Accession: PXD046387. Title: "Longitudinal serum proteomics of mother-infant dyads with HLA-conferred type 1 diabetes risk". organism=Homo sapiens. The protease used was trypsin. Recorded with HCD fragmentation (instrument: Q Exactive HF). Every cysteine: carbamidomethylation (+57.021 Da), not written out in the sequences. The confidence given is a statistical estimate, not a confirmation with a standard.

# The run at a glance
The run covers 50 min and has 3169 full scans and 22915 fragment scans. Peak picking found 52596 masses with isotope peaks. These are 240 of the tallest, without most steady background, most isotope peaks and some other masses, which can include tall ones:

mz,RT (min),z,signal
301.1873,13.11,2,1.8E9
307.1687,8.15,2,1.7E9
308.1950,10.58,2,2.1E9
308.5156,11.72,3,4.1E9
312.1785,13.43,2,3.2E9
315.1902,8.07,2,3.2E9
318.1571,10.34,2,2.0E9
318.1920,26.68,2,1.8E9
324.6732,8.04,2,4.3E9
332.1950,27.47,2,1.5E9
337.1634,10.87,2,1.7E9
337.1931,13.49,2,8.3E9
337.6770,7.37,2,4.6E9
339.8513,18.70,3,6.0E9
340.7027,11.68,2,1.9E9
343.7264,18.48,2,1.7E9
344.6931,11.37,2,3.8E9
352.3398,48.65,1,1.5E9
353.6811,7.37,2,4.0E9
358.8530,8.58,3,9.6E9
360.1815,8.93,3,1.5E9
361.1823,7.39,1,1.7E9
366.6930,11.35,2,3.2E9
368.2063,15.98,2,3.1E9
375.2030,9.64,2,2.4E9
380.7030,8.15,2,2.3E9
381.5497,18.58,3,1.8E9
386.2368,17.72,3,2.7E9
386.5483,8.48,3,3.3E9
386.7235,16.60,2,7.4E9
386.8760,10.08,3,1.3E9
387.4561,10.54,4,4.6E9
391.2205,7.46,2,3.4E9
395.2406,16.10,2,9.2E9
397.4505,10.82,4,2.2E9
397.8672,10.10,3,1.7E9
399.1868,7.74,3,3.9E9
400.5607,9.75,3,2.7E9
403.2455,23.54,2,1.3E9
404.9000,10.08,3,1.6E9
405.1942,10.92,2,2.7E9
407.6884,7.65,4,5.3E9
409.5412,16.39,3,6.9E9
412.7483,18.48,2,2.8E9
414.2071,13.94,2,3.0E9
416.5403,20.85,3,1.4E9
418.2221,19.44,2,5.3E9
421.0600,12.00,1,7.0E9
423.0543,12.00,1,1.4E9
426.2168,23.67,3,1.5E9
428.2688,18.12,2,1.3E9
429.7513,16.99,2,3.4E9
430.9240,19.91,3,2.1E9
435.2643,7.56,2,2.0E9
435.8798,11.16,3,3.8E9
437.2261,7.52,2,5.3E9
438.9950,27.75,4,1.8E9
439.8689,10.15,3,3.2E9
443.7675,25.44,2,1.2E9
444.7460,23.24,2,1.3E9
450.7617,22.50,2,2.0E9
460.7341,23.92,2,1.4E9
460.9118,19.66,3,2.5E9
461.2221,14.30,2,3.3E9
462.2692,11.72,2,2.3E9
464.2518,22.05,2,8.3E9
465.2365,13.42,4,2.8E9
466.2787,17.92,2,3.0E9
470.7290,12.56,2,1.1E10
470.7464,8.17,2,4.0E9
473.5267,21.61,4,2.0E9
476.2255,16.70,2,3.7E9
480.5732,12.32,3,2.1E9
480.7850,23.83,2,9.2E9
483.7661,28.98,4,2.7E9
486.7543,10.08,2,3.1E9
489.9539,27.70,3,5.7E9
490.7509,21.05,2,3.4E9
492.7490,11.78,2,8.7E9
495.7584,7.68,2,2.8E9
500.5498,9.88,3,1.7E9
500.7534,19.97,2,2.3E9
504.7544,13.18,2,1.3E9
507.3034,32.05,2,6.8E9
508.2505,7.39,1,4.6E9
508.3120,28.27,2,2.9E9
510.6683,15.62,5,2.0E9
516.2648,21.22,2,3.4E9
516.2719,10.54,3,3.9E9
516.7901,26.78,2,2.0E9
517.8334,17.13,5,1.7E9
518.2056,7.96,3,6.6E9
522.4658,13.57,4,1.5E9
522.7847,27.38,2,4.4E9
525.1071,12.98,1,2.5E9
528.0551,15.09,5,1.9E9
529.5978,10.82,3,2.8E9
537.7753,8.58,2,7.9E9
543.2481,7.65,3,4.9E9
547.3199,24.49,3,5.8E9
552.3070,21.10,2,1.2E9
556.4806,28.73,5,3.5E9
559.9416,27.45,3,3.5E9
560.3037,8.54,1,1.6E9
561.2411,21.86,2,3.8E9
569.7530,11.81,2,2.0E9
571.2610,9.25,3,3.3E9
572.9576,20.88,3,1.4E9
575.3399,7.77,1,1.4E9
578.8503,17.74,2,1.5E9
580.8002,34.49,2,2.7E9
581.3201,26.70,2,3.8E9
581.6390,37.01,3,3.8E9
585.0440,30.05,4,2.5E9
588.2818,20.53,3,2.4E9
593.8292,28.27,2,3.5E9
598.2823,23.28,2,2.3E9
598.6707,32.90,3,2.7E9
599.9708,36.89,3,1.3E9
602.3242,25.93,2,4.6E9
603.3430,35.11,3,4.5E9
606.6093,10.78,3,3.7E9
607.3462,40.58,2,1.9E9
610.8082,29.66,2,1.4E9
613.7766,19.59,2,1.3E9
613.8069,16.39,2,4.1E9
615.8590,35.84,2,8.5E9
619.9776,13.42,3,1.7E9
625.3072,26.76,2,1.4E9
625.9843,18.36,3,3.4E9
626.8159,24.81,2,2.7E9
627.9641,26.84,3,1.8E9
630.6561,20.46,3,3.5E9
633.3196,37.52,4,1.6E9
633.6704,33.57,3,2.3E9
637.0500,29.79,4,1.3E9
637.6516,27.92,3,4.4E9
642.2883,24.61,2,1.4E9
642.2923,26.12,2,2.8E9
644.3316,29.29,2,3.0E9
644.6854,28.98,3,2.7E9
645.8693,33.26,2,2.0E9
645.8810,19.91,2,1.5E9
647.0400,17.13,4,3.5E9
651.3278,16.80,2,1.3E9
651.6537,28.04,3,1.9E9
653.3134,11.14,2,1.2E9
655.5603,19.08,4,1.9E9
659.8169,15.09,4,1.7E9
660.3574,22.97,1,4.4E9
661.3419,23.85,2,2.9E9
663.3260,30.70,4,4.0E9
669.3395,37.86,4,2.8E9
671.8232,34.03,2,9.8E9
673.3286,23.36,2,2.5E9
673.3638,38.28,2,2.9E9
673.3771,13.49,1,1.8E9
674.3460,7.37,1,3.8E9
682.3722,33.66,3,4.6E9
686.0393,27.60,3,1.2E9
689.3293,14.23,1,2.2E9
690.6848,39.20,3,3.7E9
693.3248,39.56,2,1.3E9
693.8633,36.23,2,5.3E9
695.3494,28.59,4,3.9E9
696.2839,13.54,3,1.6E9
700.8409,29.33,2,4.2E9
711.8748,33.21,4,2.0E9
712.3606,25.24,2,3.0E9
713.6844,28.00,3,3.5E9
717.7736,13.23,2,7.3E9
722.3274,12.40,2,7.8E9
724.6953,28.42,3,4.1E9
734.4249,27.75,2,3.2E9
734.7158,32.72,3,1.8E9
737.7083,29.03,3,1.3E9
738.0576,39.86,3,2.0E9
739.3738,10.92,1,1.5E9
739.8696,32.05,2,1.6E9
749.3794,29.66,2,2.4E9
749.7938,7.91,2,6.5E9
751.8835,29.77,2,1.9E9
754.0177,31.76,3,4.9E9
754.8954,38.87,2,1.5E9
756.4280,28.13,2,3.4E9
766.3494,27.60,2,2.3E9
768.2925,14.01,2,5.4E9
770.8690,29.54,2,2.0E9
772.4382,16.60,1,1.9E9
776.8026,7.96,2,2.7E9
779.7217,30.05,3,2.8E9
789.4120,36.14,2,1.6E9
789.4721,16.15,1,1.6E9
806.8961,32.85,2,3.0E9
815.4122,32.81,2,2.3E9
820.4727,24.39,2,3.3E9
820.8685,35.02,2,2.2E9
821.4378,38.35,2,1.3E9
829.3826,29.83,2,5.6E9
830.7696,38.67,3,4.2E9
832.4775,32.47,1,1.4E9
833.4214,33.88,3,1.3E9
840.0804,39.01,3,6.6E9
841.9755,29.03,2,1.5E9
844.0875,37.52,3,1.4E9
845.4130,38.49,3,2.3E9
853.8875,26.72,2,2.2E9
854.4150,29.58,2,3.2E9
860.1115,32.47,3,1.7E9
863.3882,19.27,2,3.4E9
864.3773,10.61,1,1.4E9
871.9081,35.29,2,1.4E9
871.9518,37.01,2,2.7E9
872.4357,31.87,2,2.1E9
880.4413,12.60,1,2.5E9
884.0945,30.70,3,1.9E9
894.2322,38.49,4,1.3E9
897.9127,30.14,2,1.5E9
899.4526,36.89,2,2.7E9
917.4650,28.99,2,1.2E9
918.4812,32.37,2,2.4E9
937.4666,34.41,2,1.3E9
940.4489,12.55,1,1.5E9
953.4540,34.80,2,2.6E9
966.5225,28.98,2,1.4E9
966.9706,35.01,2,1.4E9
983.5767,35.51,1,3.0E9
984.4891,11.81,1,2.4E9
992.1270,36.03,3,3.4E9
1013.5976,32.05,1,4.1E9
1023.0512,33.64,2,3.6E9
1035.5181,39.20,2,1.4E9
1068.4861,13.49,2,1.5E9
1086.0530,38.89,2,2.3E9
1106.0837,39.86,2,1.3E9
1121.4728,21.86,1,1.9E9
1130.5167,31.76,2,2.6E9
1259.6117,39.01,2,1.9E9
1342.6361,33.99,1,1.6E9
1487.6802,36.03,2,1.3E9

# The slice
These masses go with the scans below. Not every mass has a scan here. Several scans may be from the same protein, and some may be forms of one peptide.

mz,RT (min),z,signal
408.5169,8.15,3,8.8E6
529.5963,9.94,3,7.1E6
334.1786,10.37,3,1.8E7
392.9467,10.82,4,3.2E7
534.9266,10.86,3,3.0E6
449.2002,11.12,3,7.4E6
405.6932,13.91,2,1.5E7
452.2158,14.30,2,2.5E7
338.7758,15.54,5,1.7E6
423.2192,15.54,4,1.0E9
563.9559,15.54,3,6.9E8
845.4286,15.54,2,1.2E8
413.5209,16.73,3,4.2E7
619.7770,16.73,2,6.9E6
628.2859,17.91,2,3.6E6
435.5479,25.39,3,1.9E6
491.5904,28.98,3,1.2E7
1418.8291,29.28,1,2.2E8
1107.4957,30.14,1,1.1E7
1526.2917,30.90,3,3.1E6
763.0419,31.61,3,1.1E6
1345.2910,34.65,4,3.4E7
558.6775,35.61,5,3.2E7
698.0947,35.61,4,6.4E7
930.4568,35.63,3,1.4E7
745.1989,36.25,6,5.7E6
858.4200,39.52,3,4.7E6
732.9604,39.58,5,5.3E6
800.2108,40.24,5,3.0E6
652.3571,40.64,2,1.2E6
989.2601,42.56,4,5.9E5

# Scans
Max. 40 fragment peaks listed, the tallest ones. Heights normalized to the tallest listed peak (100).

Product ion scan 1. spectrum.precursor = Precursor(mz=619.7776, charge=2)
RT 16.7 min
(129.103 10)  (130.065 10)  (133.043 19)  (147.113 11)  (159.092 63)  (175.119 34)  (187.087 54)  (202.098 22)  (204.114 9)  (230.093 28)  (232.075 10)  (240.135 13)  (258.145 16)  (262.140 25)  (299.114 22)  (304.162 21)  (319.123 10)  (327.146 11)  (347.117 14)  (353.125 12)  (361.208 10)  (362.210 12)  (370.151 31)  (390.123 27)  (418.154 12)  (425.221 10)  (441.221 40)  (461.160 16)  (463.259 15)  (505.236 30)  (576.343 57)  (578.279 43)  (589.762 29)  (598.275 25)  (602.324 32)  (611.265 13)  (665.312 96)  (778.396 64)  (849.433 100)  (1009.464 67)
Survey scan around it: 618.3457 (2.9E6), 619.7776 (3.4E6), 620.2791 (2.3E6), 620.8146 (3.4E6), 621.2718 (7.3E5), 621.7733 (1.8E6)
Peak identities: 133.043 -> imm(C(cam)) | 159.092 -> imm(W) | 175.119 -> y1 | 202.098 -> a1 | 230.093 -> b1 | 232.075 -> internal CA | 304.162 -> y2 | 390.123 -> b2 | 425.221 -> y7++ | 441.221 -> y3 | 461.160 -> b3 | 505.236 -> y8++ | 578.279 -> y4 | 611.265 -> parent-NH3++ | 665.312 -> y5 | 778.396 -> y6 | 849.433 -> y7 | 1009.464 -> y8
Peptide: (carb)-WCALSHHER
P(correct): 0.90
From: Serotransferrin (TF, P02787)

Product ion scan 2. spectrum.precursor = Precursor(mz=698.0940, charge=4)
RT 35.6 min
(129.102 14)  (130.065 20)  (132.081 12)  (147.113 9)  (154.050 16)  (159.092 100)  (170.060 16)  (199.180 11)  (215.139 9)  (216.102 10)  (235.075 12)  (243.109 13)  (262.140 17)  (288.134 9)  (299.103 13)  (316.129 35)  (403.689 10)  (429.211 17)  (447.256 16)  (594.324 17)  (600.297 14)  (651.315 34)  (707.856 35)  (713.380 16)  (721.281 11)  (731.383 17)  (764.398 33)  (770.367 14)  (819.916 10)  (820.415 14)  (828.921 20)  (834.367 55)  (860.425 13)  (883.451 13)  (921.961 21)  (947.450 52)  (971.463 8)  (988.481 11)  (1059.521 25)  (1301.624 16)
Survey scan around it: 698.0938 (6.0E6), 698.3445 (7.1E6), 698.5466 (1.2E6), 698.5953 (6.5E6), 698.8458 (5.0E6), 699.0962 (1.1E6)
Peak identities: 129.102 -> y1-H2O | 147.113 -> y1 | 159.092 -> imm(W) | 235.075 -> b2 | 243.109 -> internal NQ | 262.140 -> y2 | 288.134 -> internal WE-CO | 316.129 -> internal WE | 429.211 -> internal IWE | 447.256 -> y4 | 594.324 -> y5 | 651.315 -> y11++ | 707.856 -> y12++ | 721.281 -> b7 | 731.383 -> y6 | 764.398 -> y13++ | 770.367 -> b8-CH4SO | 819.916 -> y14-H2O++ | 820.415 -> y14-NH3++ | 828.921 -> y14++ | 834.367 -> b8 | 860.425 -> y7 | 883.451 -> b9-CH4SO | 921.961 -> y15++ | 947.450 -> b9 | 971.463 -> y8-NH3 | 988.481 -> y8 | 1059.521 -> y9 | 1301.624 -> y11
Peptide: SM(ox)GGKEDLIWELLNQAQEHFGKDK
P(correct): 0.99
From: Serotransferrin (TF, P02787)

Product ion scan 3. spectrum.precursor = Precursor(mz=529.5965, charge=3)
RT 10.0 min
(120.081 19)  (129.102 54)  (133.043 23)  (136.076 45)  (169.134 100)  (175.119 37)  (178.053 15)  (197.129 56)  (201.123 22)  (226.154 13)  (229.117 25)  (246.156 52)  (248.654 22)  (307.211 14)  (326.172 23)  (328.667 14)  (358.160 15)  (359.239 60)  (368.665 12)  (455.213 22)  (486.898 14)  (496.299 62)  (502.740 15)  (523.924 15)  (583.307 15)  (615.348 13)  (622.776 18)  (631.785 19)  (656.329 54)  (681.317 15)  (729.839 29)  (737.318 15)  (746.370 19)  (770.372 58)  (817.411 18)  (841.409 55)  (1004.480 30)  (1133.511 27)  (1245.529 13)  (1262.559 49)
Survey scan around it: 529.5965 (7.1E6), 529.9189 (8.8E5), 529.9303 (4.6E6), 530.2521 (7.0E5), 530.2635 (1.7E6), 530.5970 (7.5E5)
Peak identities: 133.043 -> imm(C(cam)) | 136.076 -> imm(Y) | 169.134 -> internal PV-CO | 175.119 -> y1 | 197.129 -> internal PV | 201.123 -> internal VE-CO | 226.154 -> b2 | 229.117 -> internal VE | 246.156 -> y2 | 248.654 -> y4++ | 307.211 -> b3-H2O | 326.172 -> internal PVE | 328.667 -> y5++ | 358.160 -> internal VEE | 359.239 -> y3 | 455.213 -> internal PVEE | 486.898 -> y12+++ | 496.299 -> y4 | 502.740 -> y8++ | 523.924 -> parent-NH3+++ | 583.307 -> b5 | 622.776 -> y10-H2O++ | 631.785 -> y10++ | 656.329 -> y5 | 681.317 -> y11++ | 729.839 -> y12++ | 746.370 -> b6 | 770.372 -> y6 | 817.411 -> b7 | 841.409 -> y7 | 1004.480 -> y8 | 1133.511 -> y9 | 1245.529 -> y10-NH3 | 1262.559 -> y10
Peptide: KPVEEYANCHLAR
P(correct): 0.99
From: Serotransferrin (TF, P02787)

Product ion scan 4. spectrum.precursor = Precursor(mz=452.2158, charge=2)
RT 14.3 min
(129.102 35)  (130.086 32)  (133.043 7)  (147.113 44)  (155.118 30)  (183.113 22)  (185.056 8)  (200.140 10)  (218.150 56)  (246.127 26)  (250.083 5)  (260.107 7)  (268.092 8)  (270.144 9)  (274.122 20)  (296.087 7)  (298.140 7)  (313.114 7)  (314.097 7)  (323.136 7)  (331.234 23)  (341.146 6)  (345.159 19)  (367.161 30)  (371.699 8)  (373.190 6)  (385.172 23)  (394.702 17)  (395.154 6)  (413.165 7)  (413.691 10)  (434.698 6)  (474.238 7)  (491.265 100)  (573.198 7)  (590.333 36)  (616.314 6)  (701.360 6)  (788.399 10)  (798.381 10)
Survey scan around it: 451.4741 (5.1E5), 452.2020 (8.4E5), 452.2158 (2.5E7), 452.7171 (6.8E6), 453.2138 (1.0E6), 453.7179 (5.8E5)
Peak identities: 129.102 -> y1-H2O | 130.086 -> y1-NH3 | 133.043 -> imm(C(cam)) | 147.113 -> y1 | 185.056 -> a2 | 200.140 -> y2-H2O | 218.150 -> y2 | 246.127 -> internal CL-CO | 260.107 -> internal VC | 274.122 -> internal CL | 296.087 -> b3-H2O | 298.140 -> internal D(-h2o)TV | 314.097 -> b3 | 331.234 -> y3 | 345.159 -> internal CLA | 373.190 -> internal VCL | 385.172 -> a4 | 394.702 -> y7++ | 395.154 -> b4-H2O | 413.165 -> b4 | 474.238 -> y4-NH3 | 491.265 -> y4 | 573.198 -> b5 | 590.333 -> y5 | 788.399 -> y7
Peptide: DD(-h2o)TVCLAK
P(correct): 0.45
Alternative assignments: DDT(-h2o)VCLAK 0.30; D(-h2o)DTVCLAK 0.15
From: Serotransferrin (TF, P02787)

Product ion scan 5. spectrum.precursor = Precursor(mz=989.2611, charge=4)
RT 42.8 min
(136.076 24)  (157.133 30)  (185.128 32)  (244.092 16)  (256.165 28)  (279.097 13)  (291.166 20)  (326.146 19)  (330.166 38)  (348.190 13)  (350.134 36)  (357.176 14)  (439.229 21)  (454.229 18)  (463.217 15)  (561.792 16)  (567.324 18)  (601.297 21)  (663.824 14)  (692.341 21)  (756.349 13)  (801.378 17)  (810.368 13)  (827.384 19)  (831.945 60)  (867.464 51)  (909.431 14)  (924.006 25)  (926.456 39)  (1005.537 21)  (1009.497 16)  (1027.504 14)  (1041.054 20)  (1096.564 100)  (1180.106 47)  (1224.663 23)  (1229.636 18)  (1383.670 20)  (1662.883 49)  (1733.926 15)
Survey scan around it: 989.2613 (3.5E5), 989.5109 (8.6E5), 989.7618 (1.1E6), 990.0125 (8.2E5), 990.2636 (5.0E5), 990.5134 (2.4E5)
Peak identities: 136.076 -> imm(Y) | 157.133 -> a2 | 185.128 -> b2 | 244.092 -> internal NE | 256.165 -> b3 | 279.097 -> internal YD | 291.166 -> y3 | 326.146 -> internal PNN | 330.166 -> internal TLD | 348.190 -> internal AYL | 350.134 -> internal YDA | 357.176 -> internal ADAV | 439.229 -> internal PNNL | 454.229 -> y4 | 463.217 -> internal DAYL | 567.324 -> internal PNNLK | 601.297 -> y5 | 756.349 -> b8 | 801.378 -> y7 | 810.368 -> b9-NH3 | 827.384 -> b9 | 831.945 -> y15++ | 867.464 -> y16++ | 909.431 -> b10-NH3 | 924.006 -> y17++ | 926.456 -> b10 | 1005.537 -> y18++ | 1009.497 -> b11-H2O | 1027.504 -> b11 | 1041.054 -> y19++ | 1096.564 -> y10 | 1180.106 -> y21++ | 1224.663 -> y11 | 1229.636 -> y22++ | 1383.670 -> b15 | 1662.883 -> y15 | 1733.926 -> y16
Peptide: AIAANEADAVTLDAGLVYDAYLAPNNLKPVVAEFYGSK
P(correct): 0.99
From: Serotransferrin (TF, P02787)

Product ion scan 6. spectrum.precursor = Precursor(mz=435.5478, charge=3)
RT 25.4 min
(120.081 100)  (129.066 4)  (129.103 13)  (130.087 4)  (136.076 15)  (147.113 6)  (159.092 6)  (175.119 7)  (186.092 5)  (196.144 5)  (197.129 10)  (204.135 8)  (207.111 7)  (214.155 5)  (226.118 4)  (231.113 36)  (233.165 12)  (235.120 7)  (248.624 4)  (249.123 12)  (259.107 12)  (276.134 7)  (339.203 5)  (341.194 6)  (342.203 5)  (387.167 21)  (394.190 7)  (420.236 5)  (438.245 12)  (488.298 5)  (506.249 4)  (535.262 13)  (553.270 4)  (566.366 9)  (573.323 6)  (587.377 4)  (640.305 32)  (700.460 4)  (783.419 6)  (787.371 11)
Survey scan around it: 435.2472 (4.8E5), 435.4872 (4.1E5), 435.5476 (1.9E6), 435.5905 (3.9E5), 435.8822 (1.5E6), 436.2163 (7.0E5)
Peak identities: 120.081 -> imm(F) | 129.103 -> y1-H2O | 130.087 -> y1-NH3 | 147.113 -> y1 | 204.135 -> y2 | 235.120 -> internal PH | 249.123 -> a2 | 259.107 -> b2-H2O | 276.134 -> internal FQ | 341.194 -> y3 | 387.167 -> b3-H2O | 394.190 -> y7++ | 420.236 -> y4-H2O | 438.245 -> y4 | 506.249 -> y9-NH3++ | 535.262 -> y5-H2O | 553.270 -> y5 | 640.305 -> y6 | 787.371 -> y7
Peptide: EFQLFSS(fo)PHGK
P(correct): 0.90
From: Serotransferrin (TF, P02787)

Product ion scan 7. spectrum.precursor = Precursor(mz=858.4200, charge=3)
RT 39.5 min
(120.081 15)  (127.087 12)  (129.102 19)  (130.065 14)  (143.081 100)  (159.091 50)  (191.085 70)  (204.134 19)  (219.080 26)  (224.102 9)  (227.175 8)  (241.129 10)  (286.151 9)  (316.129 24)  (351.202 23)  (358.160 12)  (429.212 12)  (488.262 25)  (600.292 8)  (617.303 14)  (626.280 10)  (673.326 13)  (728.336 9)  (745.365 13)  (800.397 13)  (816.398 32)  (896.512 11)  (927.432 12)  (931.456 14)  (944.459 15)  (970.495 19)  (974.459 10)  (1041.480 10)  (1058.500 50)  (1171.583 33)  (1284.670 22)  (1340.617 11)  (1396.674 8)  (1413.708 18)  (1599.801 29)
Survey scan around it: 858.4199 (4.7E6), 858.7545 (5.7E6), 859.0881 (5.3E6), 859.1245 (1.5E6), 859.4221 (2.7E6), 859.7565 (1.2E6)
Peak identities: 120.081 -> imm(F) | 129.102 -> y1-H2O | 159.091 -> imm(W) | 191.085 -> a2 | 204.134 -> y2 | 219.080 -> b2 | 227.175 -> internal LI | 286.151 -> internal GGK(carb) | 316.129 -> internal WE | 351.202 -> y3 | 358.160 -> internal EDL | 429.212 -> internal IWE | 488.262 -> y4 | 617.303 -> y5 | 728.336 -> y6-NH3 | 745.365 -> y6 | 800.397 -> y13++ | 816.398 -> y7 | 927.432 -> y8-NH3 | 944.459 -> y8 | 974.459 -> b9 | 1041.480 -> y9-NH3 | 1058.500 -> y9 | 1171.583 -> y10 | 1284.670 -> y11 | 1396.674 -> y12-NH3 | 1413.708 -> y12 | 1599.801 -> y13
Peptide: SMGGK(carb)EDLIWELLNQAQEHFGK
P(correct): 0.85
From: Serotransferrin (TF, P02787)

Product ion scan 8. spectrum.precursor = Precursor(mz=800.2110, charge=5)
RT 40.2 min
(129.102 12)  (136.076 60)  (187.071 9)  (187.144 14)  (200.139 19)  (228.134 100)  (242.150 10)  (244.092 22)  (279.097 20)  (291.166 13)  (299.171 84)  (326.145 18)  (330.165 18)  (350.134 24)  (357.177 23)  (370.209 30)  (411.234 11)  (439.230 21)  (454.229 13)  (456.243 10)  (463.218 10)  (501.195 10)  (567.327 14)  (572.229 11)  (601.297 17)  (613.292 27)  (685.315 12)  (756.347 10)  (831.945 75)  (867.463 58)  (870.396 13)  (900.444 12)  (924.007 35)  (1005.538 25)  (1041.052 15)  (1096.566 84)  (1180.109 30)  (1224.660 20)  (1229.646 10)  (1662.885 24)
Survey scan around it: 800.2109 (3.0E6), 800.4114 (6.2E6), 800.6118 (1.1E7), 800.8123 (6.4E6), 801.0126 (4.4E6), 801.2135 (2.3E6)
Peak identities: 129.102 -> y1-H2O | 136.076 -> imm(Y) | 187.071 -> internal AD | 200.139 -> a2 | 228.134 -> b2 | 242.150 -> internal AGL | 244.092 -> internal NE | 279.097 -> internal YD | 291.166 -> y3 | 299.171 -> b3 | 326.145 -> internal PNN | 330.165 -> internal TLD | 350.134 -> internal YDA | 357.177 -> internal ADAV | 370.209 -> b4 | 439.230 -> internal PNNL | 454.229 -> y4 | 463.218 -> internal DAYL | 567.327 -> internal PNNLK | 601.297 -> y5 | 613.292 -> b6 | 831.945 -> y15++ | 867.463 -> y16++ | 870.396 -> b9 | 900.444 -> y8 | 924.007 -> y17++ | 1005.538 -> y18++ | 1041.052 -> y19++ | 1096.566 -> y10 | 1180.109 -> y21++ | 1224.660 -> y11 | 1229.646 -> y22++ | 1662.885 -> y15
Peptide: (carb)-AIAANEADAVTLDAGLVYDAYLAPNNLKPVVAEFYGSK
P(correct): 0.40
From: Serotransferrin (TF, P02787), if the peptide is right

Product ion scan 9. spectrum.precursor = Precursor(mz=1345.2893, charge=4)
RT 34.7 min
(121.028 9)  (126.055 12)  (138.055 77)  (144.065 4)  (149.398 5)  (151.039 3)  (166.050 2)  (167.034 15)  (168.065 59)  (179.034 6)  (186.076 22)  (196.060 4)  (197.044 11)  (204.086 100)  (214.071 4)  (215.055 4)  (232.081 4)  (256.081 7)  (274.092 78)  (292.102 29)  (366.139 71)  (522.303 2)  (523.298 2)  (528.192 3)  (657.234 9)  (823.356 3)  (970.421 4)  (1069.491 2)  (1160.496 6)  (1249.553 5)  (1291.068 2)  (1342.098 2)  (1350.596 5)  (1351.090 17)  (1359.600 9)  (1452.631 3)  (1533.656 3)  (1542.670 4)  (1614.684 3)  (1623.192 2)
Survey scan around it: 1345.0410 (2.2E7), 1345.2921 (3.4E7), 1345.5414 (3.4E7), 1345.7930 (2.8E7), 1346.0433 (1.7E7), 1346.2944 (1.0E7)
Peak identities: no assignments
Peptide: unknown

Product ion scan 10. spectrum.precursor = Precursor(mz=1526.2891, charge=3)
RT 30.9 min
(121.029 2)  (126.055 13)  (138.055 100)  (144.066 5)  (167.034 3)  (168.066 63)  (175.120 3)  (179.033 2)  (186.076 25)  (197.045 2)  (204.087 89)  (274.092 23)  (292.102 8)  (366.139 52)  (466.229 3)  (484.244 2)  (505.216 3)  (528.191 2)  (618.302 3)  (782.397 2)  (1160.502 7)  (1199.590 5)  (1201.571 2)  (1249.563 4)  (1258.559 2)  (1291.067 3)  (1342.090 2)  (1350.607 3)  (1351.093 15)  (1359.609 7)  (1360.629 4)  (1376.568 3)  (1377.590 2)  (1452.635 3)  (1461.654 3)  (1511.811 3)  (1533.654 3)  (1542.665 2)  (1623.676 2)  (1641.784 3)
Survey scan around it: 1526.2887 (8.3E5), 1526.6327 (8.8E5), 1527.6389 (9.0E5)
Peak identities: no assignments
Peptide: not identified

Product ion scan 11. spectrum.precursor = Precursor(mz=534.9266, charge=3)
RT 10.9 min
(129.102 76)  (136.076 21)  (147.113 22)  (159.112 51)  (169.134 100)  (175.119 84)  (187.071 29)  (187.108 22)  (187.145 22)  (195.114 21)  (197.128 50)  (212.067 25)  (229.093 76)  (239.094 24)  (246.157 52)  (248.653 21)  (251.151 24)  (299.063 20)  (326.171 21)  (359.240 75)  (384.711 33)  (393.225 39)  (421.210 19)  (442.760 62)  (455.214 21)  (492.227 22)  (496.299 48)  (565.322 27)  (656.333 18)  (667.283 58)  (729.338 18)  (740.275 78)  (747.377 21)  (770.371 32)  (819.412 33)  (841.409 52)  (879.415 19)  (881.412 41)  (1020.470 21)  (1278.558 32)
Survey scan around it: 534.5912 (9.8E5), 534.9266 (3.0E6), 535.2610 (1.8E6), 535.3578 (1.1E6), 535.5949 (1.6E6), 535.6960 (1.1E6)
Peak identities: no assignments
Peptide: no reliable match

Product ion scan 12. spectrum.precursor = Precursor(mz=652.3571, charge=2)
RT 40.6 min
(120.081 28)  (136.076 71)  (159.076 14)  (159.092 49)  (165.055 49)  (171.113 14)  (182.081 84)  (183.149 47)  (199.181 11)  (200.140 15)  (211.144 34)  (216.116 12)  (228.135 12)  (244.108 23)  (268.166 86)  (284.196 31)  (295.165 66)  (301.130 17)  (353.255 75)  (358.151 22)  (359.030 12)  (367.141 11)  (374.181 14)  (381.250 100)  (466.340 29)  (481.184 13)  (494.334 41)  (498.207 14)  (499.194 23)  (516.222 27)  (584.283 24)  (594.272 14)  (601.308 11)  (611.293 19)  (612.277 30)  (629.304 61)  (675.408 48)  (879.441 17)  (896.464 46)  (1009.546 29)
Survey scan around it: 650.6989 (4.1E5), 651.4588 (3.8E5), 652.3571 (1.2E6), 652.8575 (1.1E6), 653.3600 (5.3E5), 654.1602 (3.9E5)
Peak identities: 136.076 -> imm(Y) | 159.076 -> b2 | 159.092 -> imm(W) | 171.113 -> internal IG | 182.081 -> y1 | 183.149 -> internal IP-CO | 200.140 -> internal NI-CO | 211.144 -> internal IP | 228.135 -> internal NI | 244.108 -> internal GW | 268.166 -> internal PIG | 284.196 -> internal IGL | 295.165 -> y2 | 301.130 -> internal WN | 358.151 -> internal GWN | 381.250 -> internal IPIG | 494.334 -> internal PIGLL | 498.207 -> b5-H2O | 499.194 -> b5-NH3 | 516.222 -> b5 | 601.308 -> a6 | 611.293 -> b6-H2O | 612.277 -> b6-NH3 | 629.304 -> b6 | 675.408 -> y6 | 879.441 -> b9-NH3 | 896.464 -> b9 | 1009.546 -> b10
Peptide: SAGWNIPIGLLY
P(correct): 0.99
From: Serotransferrin (TF, P02787)

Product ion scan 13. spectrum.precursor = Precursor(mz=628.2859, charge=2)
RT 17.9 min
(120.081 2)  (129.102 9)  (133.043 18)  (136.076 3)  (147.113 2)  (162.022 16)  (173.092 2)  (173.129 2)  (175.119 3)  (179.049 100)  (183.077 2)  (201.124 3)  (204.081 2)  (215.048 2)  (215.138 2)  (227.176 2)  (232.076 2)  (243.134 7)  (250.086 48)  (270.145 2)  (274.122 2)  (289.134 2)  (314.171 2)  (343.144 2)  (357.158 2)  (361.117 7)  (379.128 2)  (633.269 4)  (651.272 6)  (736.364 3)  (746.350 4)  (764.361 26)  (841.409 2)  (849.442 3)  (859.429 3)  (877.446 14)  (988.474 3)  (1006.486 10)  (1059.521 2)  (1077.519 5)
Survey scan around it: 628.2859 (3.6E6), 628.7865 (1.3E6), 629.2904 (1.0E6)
Peak identities: 133.043 -> imm(C(cam)) | 173.129 -> internal SL-CO | 179.049 -> y1 | 201.124 -> internal SL | 215.138 -> internal LE-CO | 227.176 -> internal LL | 232.076 -> y2-H2O | 243.134 -> internal LE | 250.086 -> y2 | 289.134 -> b2 | 314.171 -> internal LEA | 361.117 -> y3-H2O | 379.128 -> y3 | 633.269 -> b6-H2O | 651.272 -> b6 | 736.364 -> a7 | 746.350 -> b7-H2O | 764.361 -> b7 | 859.429 -> b8-H2O | 877.446 -> b8 | 988.474 -> b9-H2O | 1006.486 -> b9 | 1059.521 -> b10-H2O | 1077.519 -> b10
Peptide: KCSTSSLLEAC
P(correct): 0.99
From: Serotransferrin (TF, P02787)

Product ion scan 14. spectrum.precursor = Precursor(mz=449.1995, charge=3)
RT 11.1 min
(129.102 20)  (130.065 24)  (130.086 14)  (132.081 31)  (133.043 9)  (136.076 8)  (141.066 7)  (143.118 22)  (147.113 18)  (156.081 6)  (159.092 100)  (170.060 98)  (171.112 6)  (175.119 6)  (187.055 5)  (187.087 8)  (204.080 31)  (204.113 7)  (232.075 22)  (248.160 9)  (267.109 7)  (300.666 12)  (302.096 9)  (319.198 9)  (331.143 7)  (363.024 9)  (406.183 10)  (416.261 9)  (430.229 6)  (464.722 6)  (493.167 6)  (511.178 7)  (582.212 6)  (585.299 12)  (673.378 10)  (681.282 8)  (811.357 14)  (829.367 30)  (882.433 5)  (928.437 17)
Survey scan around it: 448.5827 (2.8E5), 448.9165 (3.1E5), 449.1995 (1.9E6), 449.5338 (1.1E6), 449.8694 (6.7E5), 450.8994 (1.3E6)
Peak identities: 129.102 -> y1-H2O | 130.086 -> y1-NH3 | 133.043 -> imm(C(cam)) | 147.113 -> y1 | 159.092 -> imm(W) | 248.160 -> y2 | 319.198 -> y3 | 331.143 -> internal CAV | 406.183 -> y7-H2O++ | 430.229 -> y4-H2O | 464.722 -> y8++ | 511.178 -> internal S(fo)EHE | 585.299 -> y5 | 811.357 -> y7-H2O | 829.367 -> y7 | 928.437 -> y8
Peptide: WCAVS(fo)EHEATK
P(correct): 0.90
From: Serotransferrin (TF, P02787)

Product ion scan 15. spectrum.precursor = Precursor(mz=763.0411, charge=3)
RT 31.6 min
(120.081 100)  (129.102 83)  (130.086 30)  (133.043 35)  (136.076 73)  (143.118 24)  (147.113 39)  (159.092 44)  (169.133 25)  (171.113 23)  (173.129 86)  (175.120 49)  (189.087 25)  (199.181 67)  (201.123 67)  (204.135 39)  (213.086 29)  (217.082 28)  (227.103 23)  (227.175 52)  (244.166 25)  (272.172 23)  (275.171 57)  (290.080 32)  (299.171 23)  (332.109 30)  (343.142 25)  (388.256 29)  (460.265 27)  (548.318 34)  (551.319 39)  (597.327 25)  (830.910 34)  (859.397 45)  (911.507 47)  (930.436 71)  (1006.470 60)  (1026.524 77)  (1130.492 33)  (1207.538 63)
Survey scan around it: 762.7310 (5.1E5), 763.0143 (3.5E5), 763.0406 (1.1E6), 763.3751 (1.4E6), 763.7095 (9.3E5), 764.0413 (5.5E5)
Peak identities: 120.081 -> imm(F) | 129.102 -> y1-H2O | 130.086 -> y1-NH3 | 136.076 -> imm(Y) | 147.113 -> y1 | 204.135 -> y2 | 275.171 -> y3 | 388.256 -> y4 | 551.319 -> y5 | 859.397 -> b8 | 911.507 -> y9 | 930.436 -> b9 | 1026.524 -> y10 | 1130.492 -> b11-H2O
Peptide: KIMNGEADAMSLDGGFVYIAGK
P(correct): 0.90
From: Serotransferrin (TF, P02787)

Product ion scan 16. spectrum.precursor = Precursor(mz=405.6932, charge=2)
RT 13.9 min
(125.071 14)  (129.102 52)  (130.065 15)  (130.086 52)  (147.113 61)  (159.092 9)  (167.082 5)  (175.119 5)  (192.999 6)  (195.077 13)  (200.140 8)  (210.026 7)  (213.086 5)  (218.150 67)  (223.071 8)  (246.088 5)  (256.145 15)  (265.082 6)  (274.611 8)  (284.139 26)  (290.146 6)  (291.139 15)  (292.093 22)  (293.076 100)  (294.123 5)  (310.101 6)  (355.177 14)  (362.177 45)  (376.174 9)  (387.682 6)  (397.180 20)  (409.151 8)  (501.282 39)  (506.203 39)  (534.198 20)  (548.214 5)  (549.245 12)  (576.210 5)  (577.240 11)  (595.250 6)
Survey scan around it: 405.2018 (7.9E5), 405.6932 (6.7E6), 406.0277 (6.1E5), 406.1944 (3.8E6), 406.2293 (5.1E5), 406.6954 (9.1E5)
Peak identities: 129.102 -> y1-H2O | 130.086 -> y1-NH3 | 147.113 -> y1 | 159.092 -> imm(W) | 167.082 -> a2 | 195.077 -> b2 | 200.140 -> y2-H2O | 213.086 -> internal PD | 218.150 -> y2 | 256.145 -> internal PW-CO | 284.139 -> internal PW | 292.093 -> b3-H2O | 293.076 -> b3-NH3 | 310.101 -> b3 | 355.177 -> internal PWA | 397.180 -> parent-NH3++ | 501.282 -> y4 | 576.210 -> b5-NH3
Peptide: N(-nh3)PDPWAK
P(correct): 0.55
From: Serotransferrin (TF, P02787), if the peptide is right

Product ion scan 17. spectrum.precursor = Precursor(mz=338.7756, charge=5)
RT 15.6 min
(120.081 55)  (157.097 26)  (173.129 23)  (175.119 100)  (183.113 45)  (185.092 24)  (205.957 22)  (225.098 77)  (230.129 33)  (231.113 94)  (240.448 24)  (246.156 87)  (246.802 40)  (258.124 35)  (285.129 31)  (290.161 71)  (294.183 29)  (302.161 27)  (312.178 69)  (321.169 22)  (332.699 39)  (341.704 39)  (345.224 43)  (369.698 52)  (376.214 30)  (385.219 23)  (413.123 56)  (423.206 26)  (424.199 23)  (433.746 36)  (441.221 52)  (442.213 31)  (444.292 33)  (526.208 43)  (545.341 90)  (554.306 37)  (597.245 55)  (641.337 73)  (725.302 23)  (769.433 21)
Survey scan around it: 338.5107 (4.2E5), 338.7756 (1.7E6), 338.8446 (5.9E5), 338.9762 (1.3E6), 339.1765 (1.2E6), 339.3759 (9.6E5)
Peak identities: 157.097 -> internal PS-CO | 175.119 -> y1 | 185.092 -> internal PS | 225.098 -> internal SH | 246.156 -> y2 | 332.699 -> y6-H2O++ | 341.704 -> y6++ | 345.224 -> y3 | 376.214 -> y7-H2O++ | 385.219 -> y7++ | 413.123 -> b3 | 433.746 -> y8++ | 444.292 -> y4 | 526.208 -> b4 | 545.341 -> y5 | 597.245 -> b5 | 725.302 -> b6 | 769.433 -> y7
Peptide: DCHLAQVPSHTVVAR
P(correct): 0.99
From: Serotransferrin (TF, P02787)

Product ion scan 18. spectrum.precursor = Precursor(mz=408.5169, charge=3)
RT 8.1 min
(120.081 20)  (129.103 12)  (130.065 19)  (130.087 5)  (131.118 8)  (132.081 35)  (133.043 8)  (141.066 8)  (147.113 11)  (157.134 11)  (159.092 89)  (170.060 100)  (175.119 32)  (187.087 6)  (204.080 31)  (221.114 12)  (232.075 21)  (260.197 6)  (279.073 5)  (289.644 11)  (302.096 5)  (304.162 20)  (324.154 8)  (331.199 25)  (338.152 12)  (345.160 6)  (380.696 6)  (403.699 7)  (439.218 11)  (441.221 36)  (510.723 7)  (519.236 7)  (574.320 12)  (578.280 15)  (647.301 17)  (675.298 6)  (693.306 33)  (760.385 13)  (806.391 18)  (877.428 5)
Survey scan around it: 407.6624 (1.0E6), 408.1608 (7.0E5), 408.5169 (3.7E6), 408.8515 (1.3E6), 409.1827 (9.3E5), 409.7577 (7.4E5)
Relative to scan 1, this peptide measures about 15.01 Da lighter. Shared peaks include that scan's y1, y2, y3 and y4.
Peak identities: 133.043 -> imm(C(cam)) | 159.092 -> imm(W) | 175.119 -> y1 | 204.080 -> internal CA-CO | 221.114 -> y3++ | 232.075 -> internal CA | 289.644 -> y4++ | 304.162 -> y2 | 338.152 -> y5-H2O++ | 345.160 -> internal CAL | 403.699 -> y6++ | 439.218 -> y7++ | 441.221 -> y3 | 510.723 -> y8-NH3++ | 519.236 -> y8++ | 578.280 -> y4 | 675.298 -> y5-H2O | 693.306 -> y5 | 806.391 -> y6 | 877.428 -> y7
Peptide: WCALS(fo)HHER
P(correct): 0.90
From: Serotransferrin (TF, P02787)

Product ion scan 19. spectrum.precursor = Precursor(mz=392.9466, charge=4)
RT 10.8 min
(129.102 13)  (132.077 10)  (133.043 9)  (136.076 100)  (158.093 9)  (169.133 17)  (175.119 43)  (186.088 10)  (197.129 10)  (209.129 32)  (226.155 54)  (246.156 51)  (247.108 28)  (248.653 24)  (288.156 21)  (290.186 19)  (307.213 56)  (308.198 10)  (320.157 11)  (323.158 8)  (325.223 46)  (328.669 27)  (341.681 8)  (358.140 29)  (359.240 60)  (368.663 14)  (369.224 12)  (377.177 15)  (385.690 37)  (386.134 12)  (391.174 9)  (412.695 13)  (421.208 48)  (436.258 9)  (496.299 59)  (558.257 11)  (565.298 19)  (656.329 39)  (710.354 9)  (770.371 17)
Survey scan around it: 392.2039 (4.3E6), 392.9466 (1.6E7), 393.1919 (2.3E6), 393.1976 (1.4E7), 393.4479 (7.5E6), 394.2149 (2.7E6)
Compared with scan 3, the neutral mass is about 18.01 Da lighter. The peaks in common include scan 3's y1, y2, y3, y4, y4++, y5, y5++ and y6. Shifted by that mass: scan 3's b5 to 565.298.
Peak identities: 133.043 -> imm(C(cam)) | 136.076 -> imm(Y) | 158.093 -> y1-NH3 | 169.133 -> internal PV-CO | 175.119 -> y1 | 186.088 -> internal AN | 197.129 -> internal PV | 209.129 -> b2-NH3 | 226.155 -> b2 | 246.156 -> y2 | 248.653 -> y4++ | 307.213 -> b3-H2O | 308.198 -> b3-NH3 | 320.157 -> y5-NH3++ | 325.223 -> b3 | 328.669 -> y5++ | 359.240 -> y3 | 377.177 -> y6-NH3++ | 385.690 -> y6++ | 412.695 -> y7-NH3++ | 421.208 -> y7++ | 436.258 -> b4-H2O | 496.299 -> y4 | 558.257 -> y9++ | 565.298 -> b5 | 656.329 -> y5 | 710.354 -> b6-H2O | 770.371 -> y6
Peptide: KPVEE(-h2o)YANCHLAR
P(correct): 0.55
Alternative assignments: KPVE(-h2o)EYANCHLAR 0.35
From: Serotransferrin (TF, P02787)

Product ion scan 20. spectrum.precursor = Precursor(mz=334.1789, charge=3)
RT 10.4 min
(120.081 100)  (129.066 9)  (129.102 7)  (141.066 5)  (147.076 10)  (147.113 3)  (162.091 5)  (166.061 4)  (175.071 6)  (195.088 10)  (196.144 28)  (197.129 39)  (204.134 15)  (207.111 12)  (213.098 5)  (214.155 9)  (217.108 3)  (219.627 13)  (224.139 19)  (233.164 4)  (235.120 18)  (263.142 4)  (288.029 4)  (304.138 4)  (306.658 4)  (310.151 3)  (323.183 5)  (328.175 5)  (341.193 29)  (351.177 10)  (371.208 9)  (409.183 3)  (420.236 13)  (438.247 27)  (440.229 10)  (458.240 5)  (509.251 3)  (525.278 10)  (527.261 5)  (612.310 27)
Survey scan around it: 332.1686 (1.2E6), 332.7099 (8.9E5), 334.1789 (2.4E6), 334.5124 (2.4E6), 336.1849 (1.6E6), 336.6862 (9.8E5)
Compared with scan 6, this peptide measures about 304.11 Da lighter. The peaks in common include that scan's y1, y2, y3 and y4.
Peak identities: 120.081 -> imm(F) | 129.102 -> y1-H2O | 147.076 -> internal SS-CO | 147.113 -> y1 | 175.071 -> internal SS | 195.088 -> internal HG | 204.134 -> y2 | 214.155 -> a2 | 219.627 -> y4++ | 224.139 -> b2-H2O | 235.120 -> internal PH | 263.142 -> y5++ | 306.658 -> y6++ | 323.183 -> y3-H2O | 328.175 -> parent-H2O+++ | 341.193 -> y3 | 371.208 -> b3-H2O | 409.183 -> internal SSPH | 420.236 -> y4-H2O | 438.247 -> y4 | 458.240 -> b4-H2O | 525.278 -> y5 | 612.310 -> y6
Peptide: QLFSSPHGK
P(correct): 0.99
From: Serotransferrin (TF, P02787)

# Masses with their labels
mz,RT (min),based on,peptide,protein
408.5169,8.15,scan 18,WCALS(fo)HHER,TF
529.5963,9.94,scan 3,KPVEEYANCHLAR,TF
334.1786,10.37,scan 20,QLFSSPHGK,TF
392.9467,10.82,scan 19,KPVEE(-h2o)YANCHLAR (site uncertain),TF
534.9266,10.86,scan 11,not assigned,-
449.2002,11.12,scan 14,WCAVS(fo)EHEATK,TF
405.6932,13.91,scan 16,N(-nh3)PDPWAK (uncertain),"TF, if the peptide is right"
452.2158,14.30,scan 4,DD(-h2o)TVCLAK (site uncertain),TF
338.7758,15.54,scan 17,DCHLAQVPSHTVVAR,TF
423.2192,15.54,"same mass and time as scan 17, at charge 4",DCHLAQVPSHTVVAR,TF
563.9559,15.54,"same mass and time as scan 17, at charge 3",DCHLAQVPSHTVVAR,TF
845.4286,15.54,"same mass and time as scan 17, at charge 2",DCHLAQVPSHTVVAR,TF
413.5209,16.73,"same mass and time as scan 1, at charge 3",(carb)-WCALSHHER,TF
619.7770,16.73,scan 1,(carb)-WCALSHHER,TF
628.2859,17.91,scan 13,KCSTSSLLEAC,TF
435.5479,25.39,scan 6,EFQLFSS(fo)PHGK,TF
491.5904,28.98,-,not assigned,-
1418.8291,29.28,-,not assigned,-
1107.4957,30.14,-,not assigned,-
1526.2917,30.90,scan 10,not assigned,-
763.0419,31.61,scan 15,KIMNGEADAMSLDGGFVYIAGK,TF
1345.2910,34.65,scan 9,not assigned,-
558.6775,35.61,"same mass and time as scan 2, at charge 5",SM(ox)GGKEDLIWELLNQAQEHFGKDK,TF
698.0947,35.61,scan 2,SM(ox)GGKEDLIWELLNQAQEHFGKDK,TF
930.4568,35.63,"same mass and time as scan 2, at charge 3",SM(ox)GGKEDLIWELLNQAQEHFGKDK,TF
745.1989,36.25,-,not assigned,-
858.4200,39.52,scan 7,SMGGK(carb)EDLIWELLNQAQEHFGK,TF
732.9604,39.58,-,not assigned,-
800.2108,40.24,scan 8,(carb)-AIAANEADAVTLDAGLVYDAYLAPNNLKPVVAEFYGSK (only a guess),"TF, if the peptide is right"
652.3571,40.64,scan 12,SAGWNIPIGLLY,TF
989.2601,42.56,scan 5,AIAANEADAVTLDAGLVYDAYLAPNNLKPVVAEFYGSK,TF

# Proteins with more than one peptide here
- Scans 1, 2, 3, 4, 5, 6, 7, 12, 13, 14, 15, 17, 18, 19 and 20: 13 peptides of Serotransferrin (TF, P02787). These scans cover residues 27-37, 70-107, 144-155, 259-297, 300-310, 363-371, 399-420, 588-600, 652-659 and 683-693 of its 698 residues. Scans 8 and 16 may belong here too.